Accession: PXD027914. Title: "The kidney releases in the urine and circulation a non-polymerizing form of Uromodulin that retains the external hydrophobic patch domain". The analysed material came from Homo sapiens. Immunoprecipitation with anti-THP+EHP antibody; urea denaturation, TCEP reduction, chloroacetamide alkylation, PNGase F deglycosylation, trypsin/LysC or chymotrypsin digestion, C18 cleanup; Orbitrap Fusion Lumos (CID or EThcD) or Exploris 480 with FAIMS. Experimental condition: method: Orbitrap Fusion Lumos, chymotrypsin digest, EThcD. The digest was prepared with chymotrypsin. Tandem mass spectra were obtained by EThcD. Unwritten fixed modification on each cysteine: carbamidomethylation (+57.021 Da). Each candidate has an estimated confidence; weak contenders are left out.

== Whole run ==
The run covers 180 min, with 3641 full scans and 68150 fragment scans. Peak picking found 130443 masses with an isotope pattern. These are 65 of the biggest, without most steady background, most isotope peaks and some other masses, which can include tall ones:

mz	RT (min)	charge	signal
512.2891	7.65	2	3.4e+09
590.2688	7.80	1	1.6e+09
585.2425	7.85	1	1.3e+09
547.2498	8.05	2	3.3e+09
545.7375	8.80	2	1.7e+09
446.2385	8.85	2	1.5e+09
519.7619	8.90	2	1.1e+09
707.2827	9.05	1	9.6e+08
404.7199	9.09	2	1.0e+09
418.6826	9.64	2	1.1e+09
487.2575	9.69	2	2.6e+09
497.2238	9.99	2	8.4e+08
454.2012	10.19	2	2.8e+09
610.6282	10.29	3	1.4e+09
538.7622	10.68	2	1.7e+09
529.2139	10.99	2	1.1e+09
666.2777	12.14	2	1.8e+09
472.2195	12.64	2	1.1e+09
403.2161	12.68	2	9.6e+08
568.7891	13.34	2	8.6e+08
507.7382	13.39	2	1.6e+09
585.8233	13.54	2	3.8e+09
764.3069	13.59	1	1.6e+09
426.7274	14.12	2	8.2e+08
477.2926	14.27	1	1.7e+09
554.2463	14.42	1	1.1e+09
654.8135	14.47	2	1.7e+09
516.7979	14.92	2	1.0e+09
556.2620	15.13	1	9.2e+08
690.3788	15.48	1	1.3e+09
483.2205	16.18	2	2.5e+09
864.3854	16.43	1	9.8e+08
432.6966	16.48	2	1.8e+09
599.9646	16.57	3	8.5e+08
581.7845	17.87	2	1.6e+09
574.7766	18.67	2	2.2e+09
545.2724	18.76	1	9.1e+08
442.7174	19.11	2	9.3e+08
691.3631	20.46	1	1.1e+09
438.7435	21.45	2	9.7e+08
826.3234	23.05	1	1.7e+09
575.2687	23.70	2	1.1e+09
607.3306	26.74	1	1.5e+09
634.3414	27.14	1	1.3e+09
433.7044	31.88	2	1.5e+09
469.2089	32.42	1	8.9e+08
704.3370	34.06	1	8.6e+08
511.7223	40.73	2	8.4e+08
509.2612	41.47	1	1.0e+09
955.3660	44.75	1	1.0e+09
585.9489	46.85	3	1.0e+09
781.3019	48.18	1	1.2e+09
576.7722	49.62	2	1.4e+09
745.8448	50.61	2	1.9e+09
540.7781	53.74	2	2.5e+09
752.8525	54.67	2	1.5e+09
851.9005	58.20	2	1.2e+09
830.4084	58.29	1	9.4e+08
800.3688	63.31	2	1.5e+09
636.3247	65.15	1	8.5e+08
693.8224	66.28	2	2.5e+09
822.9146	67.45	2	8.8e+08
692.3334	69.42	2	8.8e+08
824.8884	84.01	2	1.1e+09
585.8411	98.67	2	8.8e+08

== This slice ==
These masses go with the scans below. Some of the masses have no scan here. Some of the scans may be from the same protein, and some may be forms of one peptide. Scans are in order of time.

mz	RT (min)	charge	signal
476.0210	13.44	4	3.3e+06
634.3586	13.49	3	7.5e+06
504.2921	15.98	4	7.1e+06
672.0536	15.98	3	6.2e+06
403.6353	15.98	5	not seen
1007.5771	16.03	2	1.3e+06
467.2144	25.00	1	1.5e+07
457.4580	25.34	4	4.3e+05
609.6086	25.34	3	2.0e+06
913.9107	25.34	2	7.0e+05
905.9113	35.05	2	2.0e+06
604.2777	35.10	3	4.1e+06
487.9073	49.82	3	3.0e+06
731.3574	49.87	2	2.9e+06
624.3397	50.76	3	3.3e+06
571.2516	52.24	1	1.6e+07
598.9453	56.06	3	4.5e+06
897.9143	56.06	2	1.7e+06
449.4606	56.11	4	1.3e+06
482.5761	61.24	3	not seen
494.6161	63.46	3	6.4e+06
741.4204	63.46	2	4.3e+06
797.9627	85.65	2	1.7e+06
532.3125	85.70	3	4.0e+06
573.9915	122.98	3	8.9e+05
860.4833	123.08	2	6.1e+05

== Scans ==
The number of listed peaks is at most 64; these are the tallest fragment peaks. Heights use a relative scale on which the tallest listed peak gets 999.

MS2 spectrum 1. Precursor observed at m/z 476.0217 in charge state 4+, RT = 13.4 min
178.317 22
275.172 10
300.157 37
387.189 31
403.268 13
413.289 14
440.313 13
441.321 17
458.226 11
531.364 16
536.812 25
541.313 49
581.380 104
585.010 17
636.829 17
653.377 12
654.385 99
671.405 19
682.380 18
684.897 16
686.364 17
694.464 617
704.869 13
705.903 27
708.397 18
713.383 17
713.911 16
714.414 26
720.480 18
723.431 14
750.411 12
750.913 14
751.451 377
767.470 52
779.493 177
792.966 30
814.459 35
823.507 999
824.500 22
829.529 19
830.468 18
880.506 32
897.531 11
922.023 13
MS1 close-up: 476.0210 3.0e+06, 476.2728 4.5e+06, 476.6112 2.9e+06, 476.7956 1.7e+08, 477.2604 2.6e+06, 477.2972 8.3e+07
Peptide: EKKKVAQDQLRDKAPF
Chance of being right: 0.90
Runners-up: -
From: Mannosyl-oligosaccharide 1,2-alpha-mannosidase IA (MAN1A1, P33908)
Explained peaks:
178.317 22 ?
275.172 10 c2
300.157 37 ?
387.189 31 ?
403.268 13 c3
413.289 14 ?
440.313 13 ?
441.321 17 ?
458.226 11 ?
531.364 16 c4
536.812 25 c9²⁺
541.313 49 ?
581.380 104 ?
585.010 17 c15³⁺
636.829 17 z11²⁺
653.377 12 ?
654.385 99 ?
671.405 19 c11²⁺
682.380 18 ?
684.897 16 ?
686.364 17 z12²⁺
694.464 617 ?
704.869 13 ?
705.903 27 ?
708.397 18 ?
713.383 17 ?
713.911 16 ?
714.414 26 ?
720.480 18 ?
723.431 14 ?
750.411 12 z13²⁺
750.913 14 z13²⁺ 13C
751.451 377 ?
767.470 52 ?
779.493 177 ?
792.966 30 c13²⁺
814.459 35 z14²⁺
823.507 999 ?
824.500 22 ?
829.529 19 c7
830.468 18 z7
880.506 32 ?
897.531 11 ?
922.023 13 ?

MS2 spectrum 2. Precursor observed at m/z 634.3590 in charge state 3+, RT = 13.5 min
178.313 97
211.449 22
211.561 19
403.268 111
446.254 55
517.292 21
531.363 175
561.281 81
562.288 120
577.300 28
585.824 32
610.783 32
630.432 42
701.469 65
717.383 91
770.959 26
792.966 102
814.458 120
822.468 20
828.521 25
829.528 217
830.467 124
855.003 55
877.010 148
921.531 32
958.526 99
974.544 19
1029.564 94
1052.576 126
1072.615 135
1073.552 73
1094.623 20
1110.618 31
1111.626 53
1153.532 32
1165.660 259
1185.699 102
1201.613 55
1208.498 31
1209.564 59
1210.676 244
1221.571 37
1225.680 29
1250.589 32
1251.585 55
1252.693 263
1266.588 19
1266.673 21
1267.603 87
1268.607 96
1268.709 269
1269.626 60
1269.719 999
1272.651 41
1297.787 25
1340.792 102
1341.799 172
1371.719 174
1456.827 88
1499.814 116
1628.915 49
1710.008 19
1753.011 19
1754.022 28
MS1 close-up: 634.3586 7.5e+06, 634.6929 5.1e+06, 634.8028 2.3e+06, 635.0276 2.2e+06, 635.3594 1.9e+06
Same neutral mass as scan 1, at another charge and at about the same time. Recurring here: scan 1's c3, c4, c7, c13²⁺, z7 and z14²⁺.
Peptide: EKKKVAQDQLRDKAPF
Chance of being right: 0.99
Runners-up: -
From: Mannosyl-oligosaccharide 1,2-alpha-mannosidase IA (MAN1A1, P33908)
Explained peaks:
178.313 97 ?
211.449 22 ?
211.561 19 ?
403.268 111 c3
446.254 55 z4
517.292 21 ?
531.363 175 c4
561.281 81 z5
562.288 120 z5+H
577.300 28 y5
585.824 32 ?
610.783 32 ?
630.432 42 c5
701.469 65 c6
717.383 91 z6
770.959 26 ?
792.966 102 c13²⁺
814.458 120 z14²⁺
822.468 20 y14²⁺
828.521 25 c7-H
829.528 217 c7
830.467 124 z7
855.003 55 ?
877.010 148 c15²⁺
921.531 32 ?
958.526 99 z8
974.544 19 y8
1029.564 94 ?
1052.576 126 ?
1072.615 135 c9
1073.552 73 z9
1094.623 20 ?
1110.618 31 ?
1111.626 53 ?
1153.532 32 ?
1165.660 259 ?
1185.699 102 c10
1201.613 55 z10
1208.498 31 ?
1209.564 59 ?
1210.676 244 ?
1221.571 37 ?
1225.680 29 ?
1250.589 32 ?
1251.585 55 ?
1252.693 263 ?
1266.588 19 ?
1266.673 21 ?
1267.603 87 ?
1268.607 96 ?
1268.709 269 ?
1269.626 60 ?
1269.719 999 ?
1272.651 41 z11
1297.787 25 ?
1340.792 102 c11-H
1341.799 172 c11
1371.719 174 z12
1456.827 88 c12
1499.814 116 z13
1628.915 49 z14+H
1710.008 19 ?
1753.011 19 c15
1754.022 28 y15-H2O

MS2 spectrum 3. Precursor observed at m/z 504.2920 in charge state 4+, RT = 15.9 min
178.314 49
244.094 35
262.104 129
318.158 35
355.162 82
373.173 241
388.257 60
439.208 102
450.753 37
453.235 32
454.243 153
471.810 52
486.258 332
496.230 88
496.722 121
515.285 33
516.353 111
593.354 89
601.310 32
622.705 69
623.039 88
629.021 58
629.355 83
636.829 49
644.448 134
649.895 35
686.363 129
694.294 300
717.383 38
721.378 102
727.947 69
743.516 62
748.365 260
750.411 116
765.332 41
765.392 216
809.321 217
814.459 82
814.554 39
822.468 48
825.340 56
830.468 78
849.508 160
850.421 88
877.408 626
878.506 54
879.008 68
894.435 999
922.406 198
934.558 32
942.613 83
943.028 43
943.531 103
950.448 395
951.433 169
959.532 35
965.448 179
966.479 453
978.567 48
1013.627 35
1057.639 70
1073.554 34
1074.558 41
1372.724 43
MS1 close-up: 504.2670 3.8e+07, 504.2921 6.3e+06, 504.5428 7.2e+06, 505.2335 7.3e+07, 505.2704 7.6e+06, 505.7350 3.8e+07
Relative to scan 1, this peptide measures about 113.08 Da heavier. Shared peaks include that scan's z7, z11²⁺, z12²⁺, z13²⁺ and z14²⁺. Shifted by that mass, divided by the ion's charge: scan 1's c2 to 388.257 (c3 here), c3 to 516.353 (c4 here), c4 to 644.448 (c5 here), c7 to 942.613 (c8 here), c9²⁺ to 593.354 (c10²⁺ here).
Peptide: LEKKKVAQDQLRDKAPF
Chance of being right: 0.99
Runners-up: -
From: Mannosyl-oligosaccharide 1,2-alpha-mannosidase IA (MAN1A1, P33908)
Explained peaks:
178.314 49 ?
244.094 35 ?
262.104 129 ?
318.158 35 z3
355.162 82 ?
373.173 241 ?
388.257 60 c3
439.208 102 ?
450.753 37 ?
453.235 32 ?
454.243 153 ?
471.810 52 c8²⁺
486.258 332 ?
496.230 88 ?
496.722 121 ?
515.285 33 ?
516.353 111 c4
593.354 89 c10²⁺
601.310 32 z10²⁺
622.705 69 c16³⁺
623.039 88 c16³⁺ 13C
629.021 58 z16³⁺
629.355 83 z16³⁺ 13C
636.829 49 z11²⁺
644.448 134 c5
649.895 35 c11²⁺
686.363 129 z12²⁺
694.294 300 ?
717.383 38 z6
721.378 102 ?
727.947 69 c12²⁺
743.516 62 c6
748.365 260 ?
750.411 116 z13²⁺
765.332 41 ?
765.392 216 ?
809.321 217 ?
814.459 82 z14²⁺
814.554 39 c7
822.468 48 y14²⁺
825.340 56 ?
830.468 78 z7
849.508 160 c14²⁺
850.421 88 ?
877.408 626 ?
878.506 54 z15²⁺
879.008 68 z15²⁺ 13C
894.435 999 ?
922.406 198 ?
934.558 32 ?
942.613 83 c8
943.028 43 z16²⁺
943.531 103 ?
950.448 395 ?
951.433 169 ?
959.532 35 z8+H
965.448 179 ?
966.479 453 ?
978.567 48 ?
1013.627 35 ?
1057.639 70 c9
1073.554 34 z9
1074.558 41 z9+H
1372.724 43 z12+H

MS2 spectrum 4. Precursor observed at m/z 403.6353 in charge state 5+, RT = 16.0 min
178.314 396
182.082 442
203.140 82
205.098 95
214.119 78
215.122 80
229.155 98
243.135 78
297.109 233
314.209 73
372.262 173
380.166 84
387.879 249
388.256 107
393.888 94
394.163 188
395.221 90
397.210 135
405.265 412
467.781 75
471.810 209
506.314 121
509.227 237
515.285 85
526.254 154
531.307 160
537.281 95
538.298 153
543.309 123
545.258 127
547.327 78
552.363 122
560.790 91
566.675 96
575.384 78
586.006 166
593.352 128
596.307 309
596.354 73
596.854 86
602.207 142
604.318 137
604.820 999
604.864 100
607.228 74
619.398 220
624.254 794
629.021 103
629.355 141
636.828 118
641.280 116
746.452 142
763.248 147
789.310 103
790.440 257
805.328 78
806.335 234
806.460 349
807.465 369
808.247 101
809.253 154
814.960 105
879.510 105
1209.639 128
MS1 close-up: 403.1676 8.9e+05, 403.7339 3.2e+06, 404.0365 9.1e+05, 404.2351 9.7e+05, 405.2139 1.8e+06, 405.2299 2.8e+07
The same neutral mass as scan 3, in a different charge state and at about the same time. Recurring here: that scan's c3, c8²⁺, c10²⁺, z11²⁺ and z16³⁺.
Peptide: LEKKKVAQDQLRDKAPF
Chance of being right: 0.90
Runners-up: -
From: Mannosyl-oligosaccharide 1,2-alpha-mannosidase IA (MAN1A1, P33908)
Explained peaks:
178.314 396 ?
182.082 442 ?
203.140 82 ?
205.098 95 ?
214.119 78 ?
215.122 80 ?
229.155 98 ?
243.135 78 b2
297.109 233 ?
314.209 73 ?
372.262 173 c6²⁺
380.166 84 ?
387.879 249 ?
388.256 107 c3
393.888 94 ?
394.163 188 ?
395.221 90 ?
397.210 135 ?
405.265 412 ?
467.781 75 ?
471.810 209 c8²⁺
506.314 121 ?
509.227 237 ?
515.285 85 ?
526.254 154 ?
531.307 160 ?
537.281 95 z9²⁺
538.298 153 ?
543.309 123 z14³⁺
545.258 127 ?
547.327 78 ?
552.363 122 ?
560.790 91 ?
566.675 96 c14³⁺
575.384 78 ?
586.006 166 z15³⁺
593.352 128 c10²⁺
596.307 309 ?
596.354 73 ?
596.854 86 ?
602.207 142 ?
604.318 137 ?
604.820 999 ?
604.864 100 ?
607.228 74 ?
619.398 220 ?
624.254 794 ?
629.021 103 z16³⁺
629.355 141 z16³⁺ 13C
636.828 118 z11²⁺
641.280 116 ?
746.452 142 ?
763.248 147 ?
789.310 103 ?
790.440 257 ?
805.328 78 ?
806.335 234 ?
806.460 349 ?
807.465 369 ?
808.247 101 ?
809.253 154 ?
814.960 105 ?
879.510 105 ?
1209.639 128 ?

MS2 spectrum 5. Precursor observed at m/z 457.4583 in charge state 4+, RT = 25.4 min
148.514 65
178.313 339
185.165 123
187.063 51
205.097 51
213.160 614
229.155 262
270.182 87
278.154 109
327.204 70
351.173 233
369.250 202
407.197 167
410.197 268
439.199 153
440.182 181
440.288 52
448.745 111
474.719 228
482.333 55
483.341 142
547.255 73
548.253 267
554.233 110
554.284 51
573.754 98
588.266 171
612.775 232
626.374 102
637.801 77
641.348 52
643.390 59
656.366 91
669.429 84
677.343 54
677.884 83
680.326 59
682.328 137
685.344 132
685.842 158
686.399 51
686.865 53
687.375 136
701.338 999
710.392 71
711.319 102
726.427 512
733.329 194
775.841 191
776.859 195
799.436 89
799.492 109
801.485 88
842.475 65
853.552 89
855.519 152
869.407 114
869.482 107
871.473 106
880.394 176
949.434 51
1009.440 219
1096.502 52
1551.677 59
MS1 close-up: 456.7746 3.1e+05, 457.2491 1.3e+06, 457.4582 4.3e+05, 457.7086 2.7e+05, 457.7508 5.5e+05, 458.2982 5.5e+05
Peptide: IM(+15.99)EM(+15.99)KHEFEEAKSW
Chance of being right: 0.99
Runners-up: -
From: Mannosyl-oligosaccharide 1,2-alpha-mannosidase IA (MAN1A1, P33908)
Explained peaks:
148.514 65 ?
178.313 339 ?
185.165 123 ?
187.063 51 ?
205.097 51 y1
213.160 614 ?
229.155 262 ?
270.182 87 ?
278.154 109 c2
327.204 70 ?
351.173 233 ?
369.250 202 ?
407.197 167 c3
410.197 268 c6²⁺
439.199 153 ?
440.182 181 ?
440.288 52 ?
448.745 111 ?
474.719 228 c7²⁺
482.333 55 ?
483.341 142 ?
547.255 73 c13³⁺
548.253 267 c8²⁺
554.233 110 c4
554.284 51 ?
573.754 98 z9²⁺
588.266 171 ?
612.775 232 c9²⁺
626.374 102 ?
637.801 77 z10²⁺
641.348 52 ?
643.390 59 ?
656.366 91 ?
669.429 84 ?
677.343 54 ?
677.884 83 ?
680.326 59 ?
682.328 137 c5
685.344 132 ?
685.842 158 ?
686.399 51 ?
686.865 53 ?
687.375 136 ?
701.338 999 ?
710.392 71 ?
711.319 102 z11²⁺
726.427 512 ?
733.329 194 z6
775.841 191 z12²⁺
776.859 195 c12²⁺
799.436 89 ?
799.492 109 ?
801.485 88 ?
842.475 65 ?
853.552 89 ?
855.519 152 ?
869.407 114 ?
869.482 107 ?
871.473 106 ?
880.394 176 z7
949.434 51 ?
1009.440 219 z8
1096.502 52 ?
1551.677 59 z12+H

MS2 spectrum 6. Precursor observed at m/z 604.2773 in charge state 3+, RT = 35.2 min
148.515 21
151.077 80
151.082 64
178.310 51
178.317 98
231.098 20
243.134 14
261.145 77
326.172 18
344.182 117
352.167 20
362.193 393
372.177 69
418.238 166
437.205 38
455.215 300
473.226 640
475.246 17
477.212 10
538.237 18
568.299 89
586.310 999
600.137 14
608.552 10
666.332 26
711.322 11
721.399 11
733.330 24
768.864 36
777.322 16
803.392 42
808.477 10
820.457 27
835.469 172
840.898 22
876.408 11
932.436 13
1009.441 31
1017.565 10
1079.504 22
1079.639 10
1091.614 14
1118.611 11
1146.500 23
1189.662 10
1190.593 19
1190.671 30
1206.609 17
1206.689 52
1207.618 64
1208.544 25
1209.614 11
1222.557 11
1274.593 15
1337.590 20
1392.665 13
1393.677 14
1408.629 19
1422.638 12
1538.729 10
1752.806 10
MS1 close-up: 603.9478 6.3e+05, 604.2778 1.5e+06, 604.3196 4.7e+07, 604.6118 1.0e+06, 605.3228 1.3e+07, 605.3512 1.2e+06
Relative to scan 5, the neutral mass is about 15.99 Da lighter. Recurring here: that scan's z6, z8 and z11²⁺. Moved by the same mass, divided by the ion's charge: that scan's c4 to 538.237, c5 to 666.332, c12²⁺ to 768.864.
Peptide: IMEM(+15.99)KHEFEEAKSW
Chance of being right: 0.85
Runners-up: IM(+15.99)EMKHEFEEAKSW (prob. 0.05)
Localization is not certain.
From: Mannosyl-oligosaccharide 1,2-alpha-mannosidase IA (MAN1A1, P33908)
Explained peaks for the first candidate:
148.515 21 ?
151.077 80 ?
151.082 64 ?
178.310 51 ?
178.317 98 ?
231.098 20 ?
243.134 14 ?
261.145 77 ?
326.172 18 ?
344.182 117 ?
352.167 20 ?
362.193 393 ?
372.177 69 ?
418.238 166 ?
437.205 38 ?
455.215 300 ?
473.226 640 ?
475.246 17 z4
477.212 10 ?
538.237 18 c4
568.299 89 ?
586.310 999 ?
600.137 14 ?
608.552 10 ?
666.332 26 c5
711.322 11 z11²⁺
721.399 11 ?
733.330 24 z6
768.864 36 c12²⁺
777.322 16 ?
803.392 42 c6
808.477 10 ?
820.457 27 ?
835.469 172 ?
840.898 22 ?
876.408 11 ?
932.436 13 c7
1009.441 31 z8
1017.565 10 ?
1079.504 22 c8
1079.639 10 ?
1091.614 14 ?
1118.611 11 ?
1146.500 23 z9
1189.662 10 ?
1190.593 19 ?
1190.671 30 ?
1206.609 17 ?
1206.689 52 ?
1207.618 64 ?
1208.544 25 c9
1209.614 11 ?
1222.557 11 ?
1274.593 15 z10
1337.590 20 c10
1392.665 13 ?
1393.677 14 ?
1408.629 19 c11
1422.638 12 z11+H
1538.729 10 ?
1752.806 10 ?

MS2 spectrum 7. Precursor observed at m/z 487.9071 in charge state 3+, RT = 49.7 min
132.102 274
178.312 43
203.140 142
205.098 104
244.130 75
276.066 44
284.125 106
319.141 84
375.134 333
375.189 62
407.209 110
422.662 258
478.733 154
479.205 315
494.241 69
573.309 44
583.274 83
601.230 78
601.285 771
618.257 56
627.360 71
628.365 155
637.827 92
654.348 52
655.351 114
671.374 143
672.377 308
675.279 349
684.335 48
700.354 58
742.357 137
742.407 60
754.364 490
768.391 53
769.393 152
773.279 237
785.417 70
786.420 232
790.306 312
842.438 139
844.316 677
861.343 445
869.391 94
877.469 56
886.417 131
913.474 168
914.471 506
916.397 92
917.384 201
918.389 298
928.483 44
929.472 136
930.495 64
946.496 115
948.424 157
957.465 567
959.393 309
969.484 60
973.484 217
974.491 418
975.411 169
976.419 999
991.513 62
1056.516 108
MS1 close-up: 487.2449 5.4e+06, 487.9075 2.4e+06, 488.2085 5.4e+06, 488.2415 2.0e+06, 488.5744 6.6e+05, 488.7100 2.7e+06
Peptide: NM(+15.99)KSGIGRNWPW
Chance of being right: 0.99
Runners-up: -
From: Mannosyl-oligosaccharide 1,2-alpha-mannosidase IA (MAN1A1, P33908)
Explained peaks:
132.102 274 ?
178.312 43 ?
203.140 142 ?
205.098 104 y1
244.130 75 ?
276.066 44 ?
284.125 106 ?
319.141 84 ?
375.134 333 ?
375.189 62 ?
407.209 110 c3
422.662 258 ?
478.733 154 ?
479.205 315 ?
494.241 69 c4
573.309 44 ?
583.274 83 ?
601.230 78 ?
601.285 771 ?
618.257 56 ?
627.360 71 ?
628.365 155 ?
637.827 92 c11²⁺
654.348 52 ?
655.351 114 ?
671.374 143 ?
672.377 308 ?
675.279 349 ?
684.335 48 ?
700.354 58 ?
742.357 137 z5
742.407 60 ?
754.364 490 ?
768.391 53 ?
769.393 152 ?
773.279 237 ?
785.417 70 ?
786.420 232 ?
790.306 312 ?
842.438 139 b8-H2O
844.316 677 ?
861.343 445 ?
869.391 94 ?
877.469 56 c8
886.417 131 ?
913.474 168 z7+H
914.471 506 ?
916.397 92 ?
917.384 201 ?
918.389 298 ?
928.483 44 y7
929.472 136 ?
930.495 64 ?
946.496 115 a9
948.424 157 ?
957.465 567 b9-NH3
959.393 309 ?
969.484 60 z8
973.484 217 ?
974.491 418 b9
975.411 169 ?
976.419 999 ?
991.513 62 c9
1056.516 108 z9

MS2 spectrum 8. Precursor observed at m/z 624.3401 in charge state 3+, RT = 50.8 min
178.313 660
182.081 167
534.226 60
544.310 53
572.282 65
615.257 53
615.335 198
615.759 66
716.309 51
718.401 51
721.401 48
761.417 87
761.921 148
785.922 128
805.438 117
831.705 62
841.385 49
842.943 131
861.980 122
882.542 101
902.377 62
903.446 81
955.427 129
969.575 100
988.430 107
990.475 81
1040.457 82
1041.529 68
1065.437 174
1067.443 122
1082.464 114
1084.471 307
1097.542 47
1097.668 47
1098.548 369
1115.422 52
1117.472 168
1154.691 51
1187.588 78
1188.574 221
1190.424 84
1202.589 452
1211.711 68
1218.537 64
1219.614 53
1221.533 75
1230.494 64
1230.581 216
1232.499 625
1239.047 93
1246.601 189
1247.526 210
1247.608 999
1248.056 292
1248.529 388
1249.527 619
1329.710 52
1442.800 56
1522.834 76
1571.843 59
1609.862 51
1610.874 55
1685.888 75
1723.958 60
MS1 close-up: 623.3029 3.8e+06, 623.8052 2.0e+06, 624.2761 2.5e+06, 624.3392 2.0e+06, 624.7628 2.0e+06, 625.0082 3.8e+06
Peptide: GLNELKPISKGGHSSSLF
Chance of being right: 0.90
Runners-up: -
From: Mannosyl-oligosaccharide 1,2-alpha-mannosidase IA (MAN1A1, P33908)
Explained peaks:
178.313 660 ?
182.081 167 ?
534.226 60 ?
544.310 53 c5
572.282 65 ?
615.257 53 ?
615.335 198 ?
615.759 66 ?
716.309 51 ?
718.401 51 c14²⁺
721.401 48 z14²⁺
761.417 87 ?
761.921 148 c15²⁺
785.922 128 z15²⁺
805.438 117 c16²⁺
831.705 62 ?
841.385 49 ?
842.943 131 z16²⁺
861.980 122 c17²⁺
882.542 101 c8
902.377 62 ?
903.446 81 z9
955.427 129 ?
969.575 100 c9
988.430 107 ?
990.475 81 z10
1040.457 82 ?
1041.529 68 ?
1065.437 174 ?
1067.443 122 ?
1082.464 114 ?
1084.471 307 ?
1097.542 47 ?
1097.668 47 c10
1098.548 369 ?
1115.422 52 ?
1117.472 168 ?
1154.691 51 c11
1187.588 78 ?
1188.574 221 ?
1190.424 84 ?
1202.589 452 ?
1211.711 68 c12
1218.537 64 ?
1219.614 53 ?
1221.533 75 ?
1230.494 64 ?
1230.581 216 ?
1232.499 625 ?
1239.047 93 ?
1246.601 189 ?
1247.526 210 ?
1247.608 999 ?
1248.056 292 ?
1248.529 388 ?
1249.527 619 ?
1329.710 52 z13+H
1442.800 56 z14+H
1522.834 76 c15
1571.843 59 z15+H
1609.862 51 c16
1610.874 55 c16 13C
1685.888 75 z16+H
1723.958 60 ?

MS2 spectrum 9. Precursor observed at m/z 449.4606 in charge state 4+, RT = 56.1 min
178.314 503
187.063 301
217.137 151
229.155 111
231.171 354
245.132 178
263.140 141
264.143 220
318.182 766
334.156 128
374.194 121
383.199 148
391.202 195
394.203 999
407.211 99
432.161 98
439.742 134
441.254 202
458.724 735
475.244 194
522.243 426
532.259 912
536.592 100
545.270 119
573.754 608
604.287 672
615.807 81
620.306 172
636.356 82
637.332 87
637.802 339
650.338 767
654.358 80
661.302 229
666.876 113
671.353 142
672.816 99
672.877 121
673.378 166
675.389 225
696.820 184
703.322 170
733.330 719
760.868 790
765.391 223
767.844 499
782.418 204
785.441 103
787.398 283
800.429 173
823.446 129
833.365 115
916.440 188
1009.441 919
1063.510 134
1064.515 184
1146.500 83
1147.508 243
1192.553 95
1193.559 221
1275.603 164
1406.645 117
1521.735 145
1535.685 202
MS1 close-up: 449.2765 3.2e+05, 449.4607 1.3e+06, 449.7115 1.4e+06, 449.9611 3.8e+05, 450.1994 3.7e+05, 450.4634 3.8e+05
Compared with scan 6, this peptide measures about 16.00 Da lighter. Recurring here: that scan's z4, z6, z8 and z9. Shifted by that mass: scan 6's c4 to 522.243, c5 to 650.338, c6 to 787.398, c7 to 916.440, c8 to 1063.510.
Peptide: IMEMKHEFEEAKSW
Chance of being right: 0.99
Runners-up: -
From: Mannosyl-oligosaccharide 1,2-alpha-mannosidase IA (MAN1A1, P33908)
Explained peaks:
178.314 503 ?
187.063 301 ?
217.137 151 a2
229.155 111 ?
231.171 354 ?
245.132 178 b2
263.140 141 c6³⁺
264.143 220 ?
318.182 766 ?
334.156 128 ?
374.194 121 ?
383.199 148 ?
391.202 195 c3
394.203 999 c6²⁺
407.211 99 ?
432.161 98 ?
439.742 134 ?
441.254 202 ?
458.724 735 c7²⁺
475.244 194 z4
522.243 426 c4
532.259 912 c8²⁺
536.592 100 c13³⁺
545.270 119 ?
573.754 608 z9²⁺
604.287 672 z5
615.807 81 ?
620.306 172 y5
636.356 82 ?
637.332 87 ?
637.802 339 z10²⁺
650.338 767 c5
654.358 80 ?
661.302 229 c10²⁺
666.876 113 ?
671.353 142 ?
672.816 99 ?
672.877 121 ?
673.378 166 ?
675.389 225 ?
696.820 184 c11²⁺
703.322 170 z11²⁺
733.330 719 z6
760.868 790 c12²⁺
765.391 223 ?
767.844 499 z12²⁺
782.418 204 ?
785.441 103 ?
787.398 283 c6
800.429 173 ?
823.446 129 ?
833.365 115 z13²⁺
916.440 188 c7
1009.441 919 z8
1063.510 134 c8
1064.515 184 ?
1146.500 83 z9
1147.508 243 z9+H
1192.553 95 c9
1193.559 221 ?
1275.603 164 z10+H
1406.645 117 z11+H
1521.735 145 ?
1535.685 202 z12+H

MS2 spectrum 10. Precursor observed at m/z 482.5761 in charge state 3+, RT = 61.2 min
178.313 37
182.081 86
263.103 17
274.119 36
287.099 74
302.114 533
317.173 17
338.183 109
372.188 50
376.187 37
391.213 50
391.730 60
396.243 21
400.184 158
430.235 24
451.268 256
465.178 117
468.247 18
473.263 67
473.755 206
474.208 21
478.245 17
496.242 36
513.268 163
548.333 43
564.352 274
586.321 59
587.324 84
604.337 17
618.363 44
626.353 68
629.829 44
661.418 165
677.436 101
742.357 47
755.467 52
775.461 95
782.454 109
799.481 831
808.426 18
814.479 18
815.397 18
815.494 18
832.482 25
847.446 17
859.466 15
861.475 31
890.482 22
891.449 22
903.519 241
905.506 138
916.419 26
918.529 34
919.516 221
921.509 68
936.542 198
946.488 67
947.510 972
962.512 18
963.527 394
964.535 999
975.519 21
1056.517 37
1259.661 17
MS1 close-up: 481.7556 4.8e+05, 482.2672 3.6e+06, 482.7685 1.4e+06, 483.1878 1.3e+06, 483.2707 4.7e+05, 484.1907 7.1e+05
Against scan 7, this peptide measures about 15.99 Da lighter. The peaks in common include scan 7's z5 and z9. Shifted by that mass, divided by the ion's charge: that scan's c3 to 391.213, c4 to 478.245, c8 to 861.475, c9 to 975.519, c11²⁺ to 629.829.
Peptide: NMKSGIGRNWPW
Chance of being right: 0.90
Runners-up: -
From: Mannosyl-oligosaccharide 1,2-alpha-mannosidase IA (MAN1A1, P33908)
Explained peaks:
178.313 37 ?
182.081 86 ?
263.103 17 ?
274.119 36 ?
287.099 74 ?
302.114 533 ?
317.173 17 ?
338.183 109 ?
372.188 50 ?
376.187 37 ?
391.213 50 c3
391.730 60 ?
396.243 21 ?
400.184 158 ?
430.235 24 ?
451.268 256 ?
465.178 117 ?
468.247 18 ?
473.263 67 ?
473.755 206 ?
474.208 21 ?
478.245 17 c4
496.242 36 ?
513.268 163 ?
548.333 43 ?
564.352 274 ?
586.321 59 ?
587.324 84 ?
604.337 17 ?
618.363 44 ?
626.353 68 ?
629.829 44 c11²⁺
661.418 165 ?
677.436 101 ?
742.357 47 z5
755.467 52 ?
775.461 95 ?
782.454 109 ?
799.481 831 ?
808.426 18 ?
814.479 18 ?
815.397 18 y6
815.494 18 ?
832.482 25 ?
847.446 17 ?
859.466 15 ?
861.475 31 c8
890.482 22 ?
891.449 22 ?
903.519 241 ?
905.506 138 ?
916.419 26 ?
918.529 34 ?
919.516 221 ?
921.509 68 ?
936.542 198 ?
946.488 67 ?
947.510 972 ?
962.512 18 ?
963.527 394 ?
964.535 999 ?
975.519 21 c9
1056.517 37 z9
1259.661 17 ?

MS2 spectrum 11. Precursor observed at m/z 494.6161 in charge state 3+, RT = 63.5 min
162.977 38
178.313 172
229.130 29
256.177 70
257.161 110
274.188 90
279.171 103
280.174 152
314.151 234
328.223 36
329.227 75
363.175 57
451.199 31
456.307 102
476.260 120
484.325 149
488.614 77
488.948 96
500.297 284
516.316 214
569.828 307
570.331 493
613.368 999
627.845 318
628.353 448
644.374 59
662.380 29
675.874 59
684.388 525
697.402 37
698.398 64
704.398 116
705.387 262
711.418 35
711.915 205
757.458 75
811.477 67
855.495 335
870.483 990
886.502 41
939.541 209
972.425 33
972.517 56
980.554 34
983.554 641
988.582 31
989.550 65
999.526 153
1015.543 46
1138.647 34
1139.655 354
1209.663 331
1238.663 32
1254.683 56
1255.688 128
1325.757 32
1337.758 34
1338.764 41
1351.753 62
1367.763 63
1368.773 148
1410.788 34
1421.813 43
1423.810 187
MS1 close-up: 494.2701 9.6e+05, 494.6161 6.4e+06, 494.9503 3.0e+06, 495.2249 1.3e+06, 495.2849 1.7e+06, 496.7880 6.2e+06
Peptide: QKLPEEIQRDIL
Chance of being right: 0.99
Runners-up: -
From: Mannosyl-oligosaccharide 1,2-alpha-mannosidase IA (MAN1A1, P33908)
Explained peaks:
162.977 38 ?
178.313 172 ?
229.130 29 ?
256.177 70 ?
257.161 110 b2
274.188 90 c2
279.171 103 ?
280.174 152 ?
314.151 234 ?
328.223 36 ?
329.227 75 ?
363.175 57 ?
451.199 31 ?
456.307 102 ?
476.260 120 ?
484.325 149 c4
488.614 77 precursor-H2O³⁺
488.948 96 precursor-H2O³⁺ 13C
500.297 284 z4
516.316 214 y4
569.828 307 ?
570.331 493 c9²⁺
613.368 999 c5
627.845 318 c10²⁺
628.353 448 z5
644.374 59 y5
662.380 29 ?
675.874 59 b11²⁺
684.388 525 c11²⁺
697.402 37 ?
698.398 64 ?
704.398 116 ?
705.387 262 ?
711.418 35 ?
711.915 205 ?
757.458 75 y6
811.477 67 ?
855.495 335 c7
870.483 990 z7
886.502 41 y7
939.541 209 ?
972.425 33 ?
972.517 56 ?
980.554 34 ?
983.554 641 c8
988.582 31 ?
989.550 65 ?
999.526 153 z8
1015.543 46 y8
1138.647 34 c9-H
1139.655 354 c9
1209.663 331 z10
1238.663 32 ?
1254.683 56 c10
1255.688 128 ?
1325.757 32 ?
1337.758 34 z11
1338.764 41 z11+H
1351.753 62 ?
1367.763 63 c11
1368.773 148 ?
1410.788 34 ?
1421.813 43 ?
1423.810 187 ?

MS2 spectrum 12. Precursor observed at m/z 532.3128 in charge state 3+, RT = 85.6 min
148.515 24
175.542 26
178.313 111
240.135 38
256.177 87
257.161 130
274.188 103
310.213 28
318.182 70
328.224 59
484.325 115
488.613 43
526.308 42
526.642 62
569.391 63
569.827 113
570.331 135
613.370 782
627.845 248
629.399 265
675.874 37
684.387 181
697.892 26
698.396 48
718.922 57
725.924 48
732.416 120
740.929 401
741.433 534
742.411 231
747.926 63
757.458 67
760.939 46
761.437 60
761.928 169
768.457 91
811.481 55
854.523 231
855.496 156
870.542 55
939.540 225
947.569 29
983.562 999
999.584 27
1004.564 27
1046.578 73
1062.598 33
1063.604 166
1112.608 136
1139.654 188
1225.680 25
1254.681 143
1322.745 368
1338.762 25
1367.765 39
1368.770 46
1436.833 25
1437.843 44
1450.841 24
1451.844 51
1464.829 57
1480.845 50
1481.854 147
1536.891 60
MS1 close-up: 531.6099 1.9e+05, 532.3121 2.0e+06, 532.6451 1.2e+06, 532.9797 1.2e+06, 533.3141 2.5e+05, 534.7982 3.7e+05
Against scan 11, the neutral mass is about 113.09 Da heavier. Shared peaks include that scan's c7, c8, c9, c9²⁺, c10, c10²⁺, c11 and c11²⁺. Moved by the same mass: scan 11's y4 to 629.399 (y5 here), y5 to 757.458 (y6 here), y6 to 870.542 (y7 here), y7 to 999.584 (y8 here), z5 to 741.433 (z6 here).
Peptide: QKLPEEIQRDILL
Chance of being right: 0.99
Runners-up: -
From: Mannosyl-oligosaccharide 1,2-alpha-mannosidase IA (MAN1A1, P33908)
Explained peaks:
148.515 24 ?
175.542 26 ?
178.313 111 ?
240.135 38 b2-NH3
256.177 87 ?
257.161 130 b2
274.188 103 c2
310.213 28 ?
318.182 70 ?
328.224 59 ?
484.325 115 c4
488.613 43 ?
526.308 42 precursor-H2O³⁺
526.642 62 precursor-H2O³⁺ 13C
569.391 63 ?
569.827 113 ?
570.331 135 c9²⁺
613.370 782 c5
627.845 248 c10²⁺
629.399 265 y5
675.874 37 b11²⁺
684.387 181 c11²⁺
697.892 26 ?
698.396 48 ?
718.922 57 ?
725.924 48 z12²⁺
732.416 120 b12²⁺
740.929 401 c12²⁺
741.433 534 z6
742.411 231 c6
747.926 63 ?
757.458 67 y6
760.939 46 ?
761.437 60 ?
761.928 169 ?
768.457 91 ?
811.481 55 ?
854.523 231 z7
855.496 156 c7
870.542 55 y7
939.540 225 ?
947.569 29 ?
983.562 999 c8
999.584 27 y8
1004.564 27 ?
1046.578 73 ?
1062.598 33 ?
1063.604 166 ?
1112.608 136 z9
1139.654 188 c9
1225.680 25 y10
1254.681 143 c10
1322.745 368 z11
1338.762 25 y11
1367.765 39 c11
1368.770 46 c11 13C
1436.833 25 ?
1437.843 44 ?
1450.841 24 z12
1451.844 51 z12+H
1464.829 57 ?
1480.845 50 c12
1481.854 147 ?
1536.891 60 ?

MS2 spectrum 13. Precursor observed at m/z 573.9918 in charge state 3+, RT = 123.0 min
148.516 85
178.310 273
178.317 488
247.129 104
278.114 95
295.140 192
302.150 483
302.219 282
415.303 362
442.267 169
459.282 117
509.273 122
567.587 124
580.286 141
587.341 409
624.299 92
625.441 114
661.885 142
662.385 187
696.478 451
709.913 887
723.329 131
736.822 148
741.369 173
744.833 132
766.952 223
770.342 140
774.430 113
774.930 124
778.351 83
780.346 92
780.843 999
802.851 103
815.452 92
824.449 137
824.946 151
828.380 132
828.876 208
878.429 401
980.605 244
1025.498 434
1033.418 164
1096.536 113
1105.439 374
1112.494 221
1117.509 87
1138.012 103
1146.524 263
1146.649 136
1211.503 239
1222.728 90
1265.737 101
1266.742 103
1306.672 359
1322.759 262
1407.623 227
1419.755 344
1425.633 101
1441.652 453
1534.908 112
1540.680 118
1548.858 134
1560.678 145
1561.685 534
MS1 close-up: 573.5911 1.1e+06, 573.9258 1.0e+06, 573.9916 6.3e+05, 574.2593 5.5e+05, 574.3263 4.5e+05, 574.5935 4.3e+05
Peptide: GVKLLPAFHTPSGIPW
Chance of being right: 0.99
Runners-up: -
From: Mannosyl-oligosaccharide 1,2-alpha-mannosidase IA (MAN1A1, P33908)
Explained peaks:
148.516 85 ?
178.310 273 ?
178.317 488 ?
247.129 104 ?
278.114 95 ?
295.140 192 ?
302.150 483 y2
302.219 282 c3
415.303 362 c4
442.267 169 ?
459.282 117 ?
509.273 122 ?
567.587 124 ?
580.286 141 ?
587.341 409 ?
624.299 92 ?
625.441 114 c6
661.885 142 c13²⁺
662.385 187 c13²⁺ 13C
696.478 451 c7
709.913 887 b14²⁺
723.329 131 ?
736.822 148 ?
741.369 173 z7
744.833 132 ?
766.952 223 c15²⁺
770.342 140 ?
774.430 113 z14²⁺
774.930 124 z14²⁺ 13C
778.351 83 ?
780.346 92 ?
780.843 999 ?
802.851 103 ?
815.452 92 ?
824.449 137 ?
824.946 151 ?
828.380 132 ?
828.876 208 ?
878.429 401 z8
980.605 244 c9
1025.498 434 z9
1033.418 164 ?
1096.536 113 z10
1105.439 374 ?
1112.494 221 ?
1117.509 87 ?
1138.012 103 ?
1146.524 263 ?
1146.649 136 ?
1211.503 239 ?
1222.728 90 ?
1265.737 101 c12
1266.742 103 c12 13C
1306.672 359 z12
1322.759 262 c13
1407.623 227 ?
1419.755 344 z13
1425.633 101 ?
1441.652 453 ?
1534.908 112 ?
1540.680 118 ?
1548.858 134 z14+H
1560.678 145 ?
1561.685 534 ?

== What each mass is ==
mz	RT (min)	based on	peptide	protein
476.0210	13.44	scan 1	EKKKVAQDQLRDKAPF	MAN1A1
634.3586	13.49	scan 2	EKKKVAQDQLRDKAPF	MAN1A1
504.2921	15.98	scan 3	LEKKKVAQDQLRDKAPF	MAN1A1
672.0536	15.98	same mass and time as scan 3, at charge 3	LEKKKVAQDQLRDKAPF	MAN1A1
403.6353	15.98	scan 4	LEKKKVAQDQLRDKAPF	MAN1A1
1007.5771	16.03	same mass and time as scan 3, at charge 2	LEKKKVAQDQLRDKAPF	MAN1A1
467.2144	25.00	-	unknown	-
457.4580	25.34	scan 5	IM(+15.99)EM(+15.99)KHEFEEAKSW	MAN1A1
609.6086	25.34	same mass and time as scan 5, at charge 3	IM(+15.99)EM(+15.99)KHEFEEAKSW	MAN1A1
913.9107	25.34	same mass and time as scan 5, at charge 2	IM(+15.99)EM(+15.99)KHEFEEAKSW	MAN1A1
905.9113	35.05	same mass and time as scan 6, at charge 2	IMEM(+15.99)KHEFEEAKSW (site uncertain)	MAN1A1
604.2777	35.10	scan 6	IMEM(+15.99)KHEFEEAKSW (site uncertain)	MAN1A1
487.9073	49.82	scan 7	NM(+15.99)KSGIGRNWPW	MAN1A1
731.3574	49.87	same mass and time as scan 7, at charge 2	NM(+15.99)KSGIGRNWPW	MAN1A1
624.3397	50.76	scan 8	GLNELKPISKGGHSSSLF	MAN1A1
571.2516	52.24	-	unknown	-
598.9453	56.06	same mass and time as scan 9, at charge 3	IMEMKHEFEEAKSW	MAN1A1
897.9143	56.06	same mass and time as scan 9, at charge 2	IMEMKHEFEEAKSW	MAN1A1
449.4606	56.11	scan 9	IMEMKHEFEEAKSW	MAN1A1
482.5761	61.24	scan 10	NMKSGIGRNWPW	MAN1A1
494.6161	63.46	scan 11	QKLPEEIQRDIL	MAN1A1
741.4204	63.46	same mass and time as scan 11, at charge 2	QKLPEEIQRDIL	MAN1A1
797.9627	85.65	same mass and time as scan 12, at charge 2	QKLPEEIQRDILL	MAN1A1
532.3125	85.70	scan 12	QKLPEEIQRDILL	MAN1A1
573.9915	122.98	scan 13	GVKLLPAFHTPSGIPW	MAN1A1
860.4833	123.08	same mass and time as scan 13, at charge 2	GVKLLPAFHTPSGIPW	MAN1A1

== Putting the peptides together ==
- Scans 1, 2, 3, 4, 5, 6, 7, 8, 9, 10, 11, 12 and 13: 8 peptides of Mannosyl-oligosaccharide 1,2-alpha-mannosidase IA (MAN1A1, P33908). These scans cover residues 140-168, 216-233, 250-263, 309-324 and 328-339 of its 653 residues.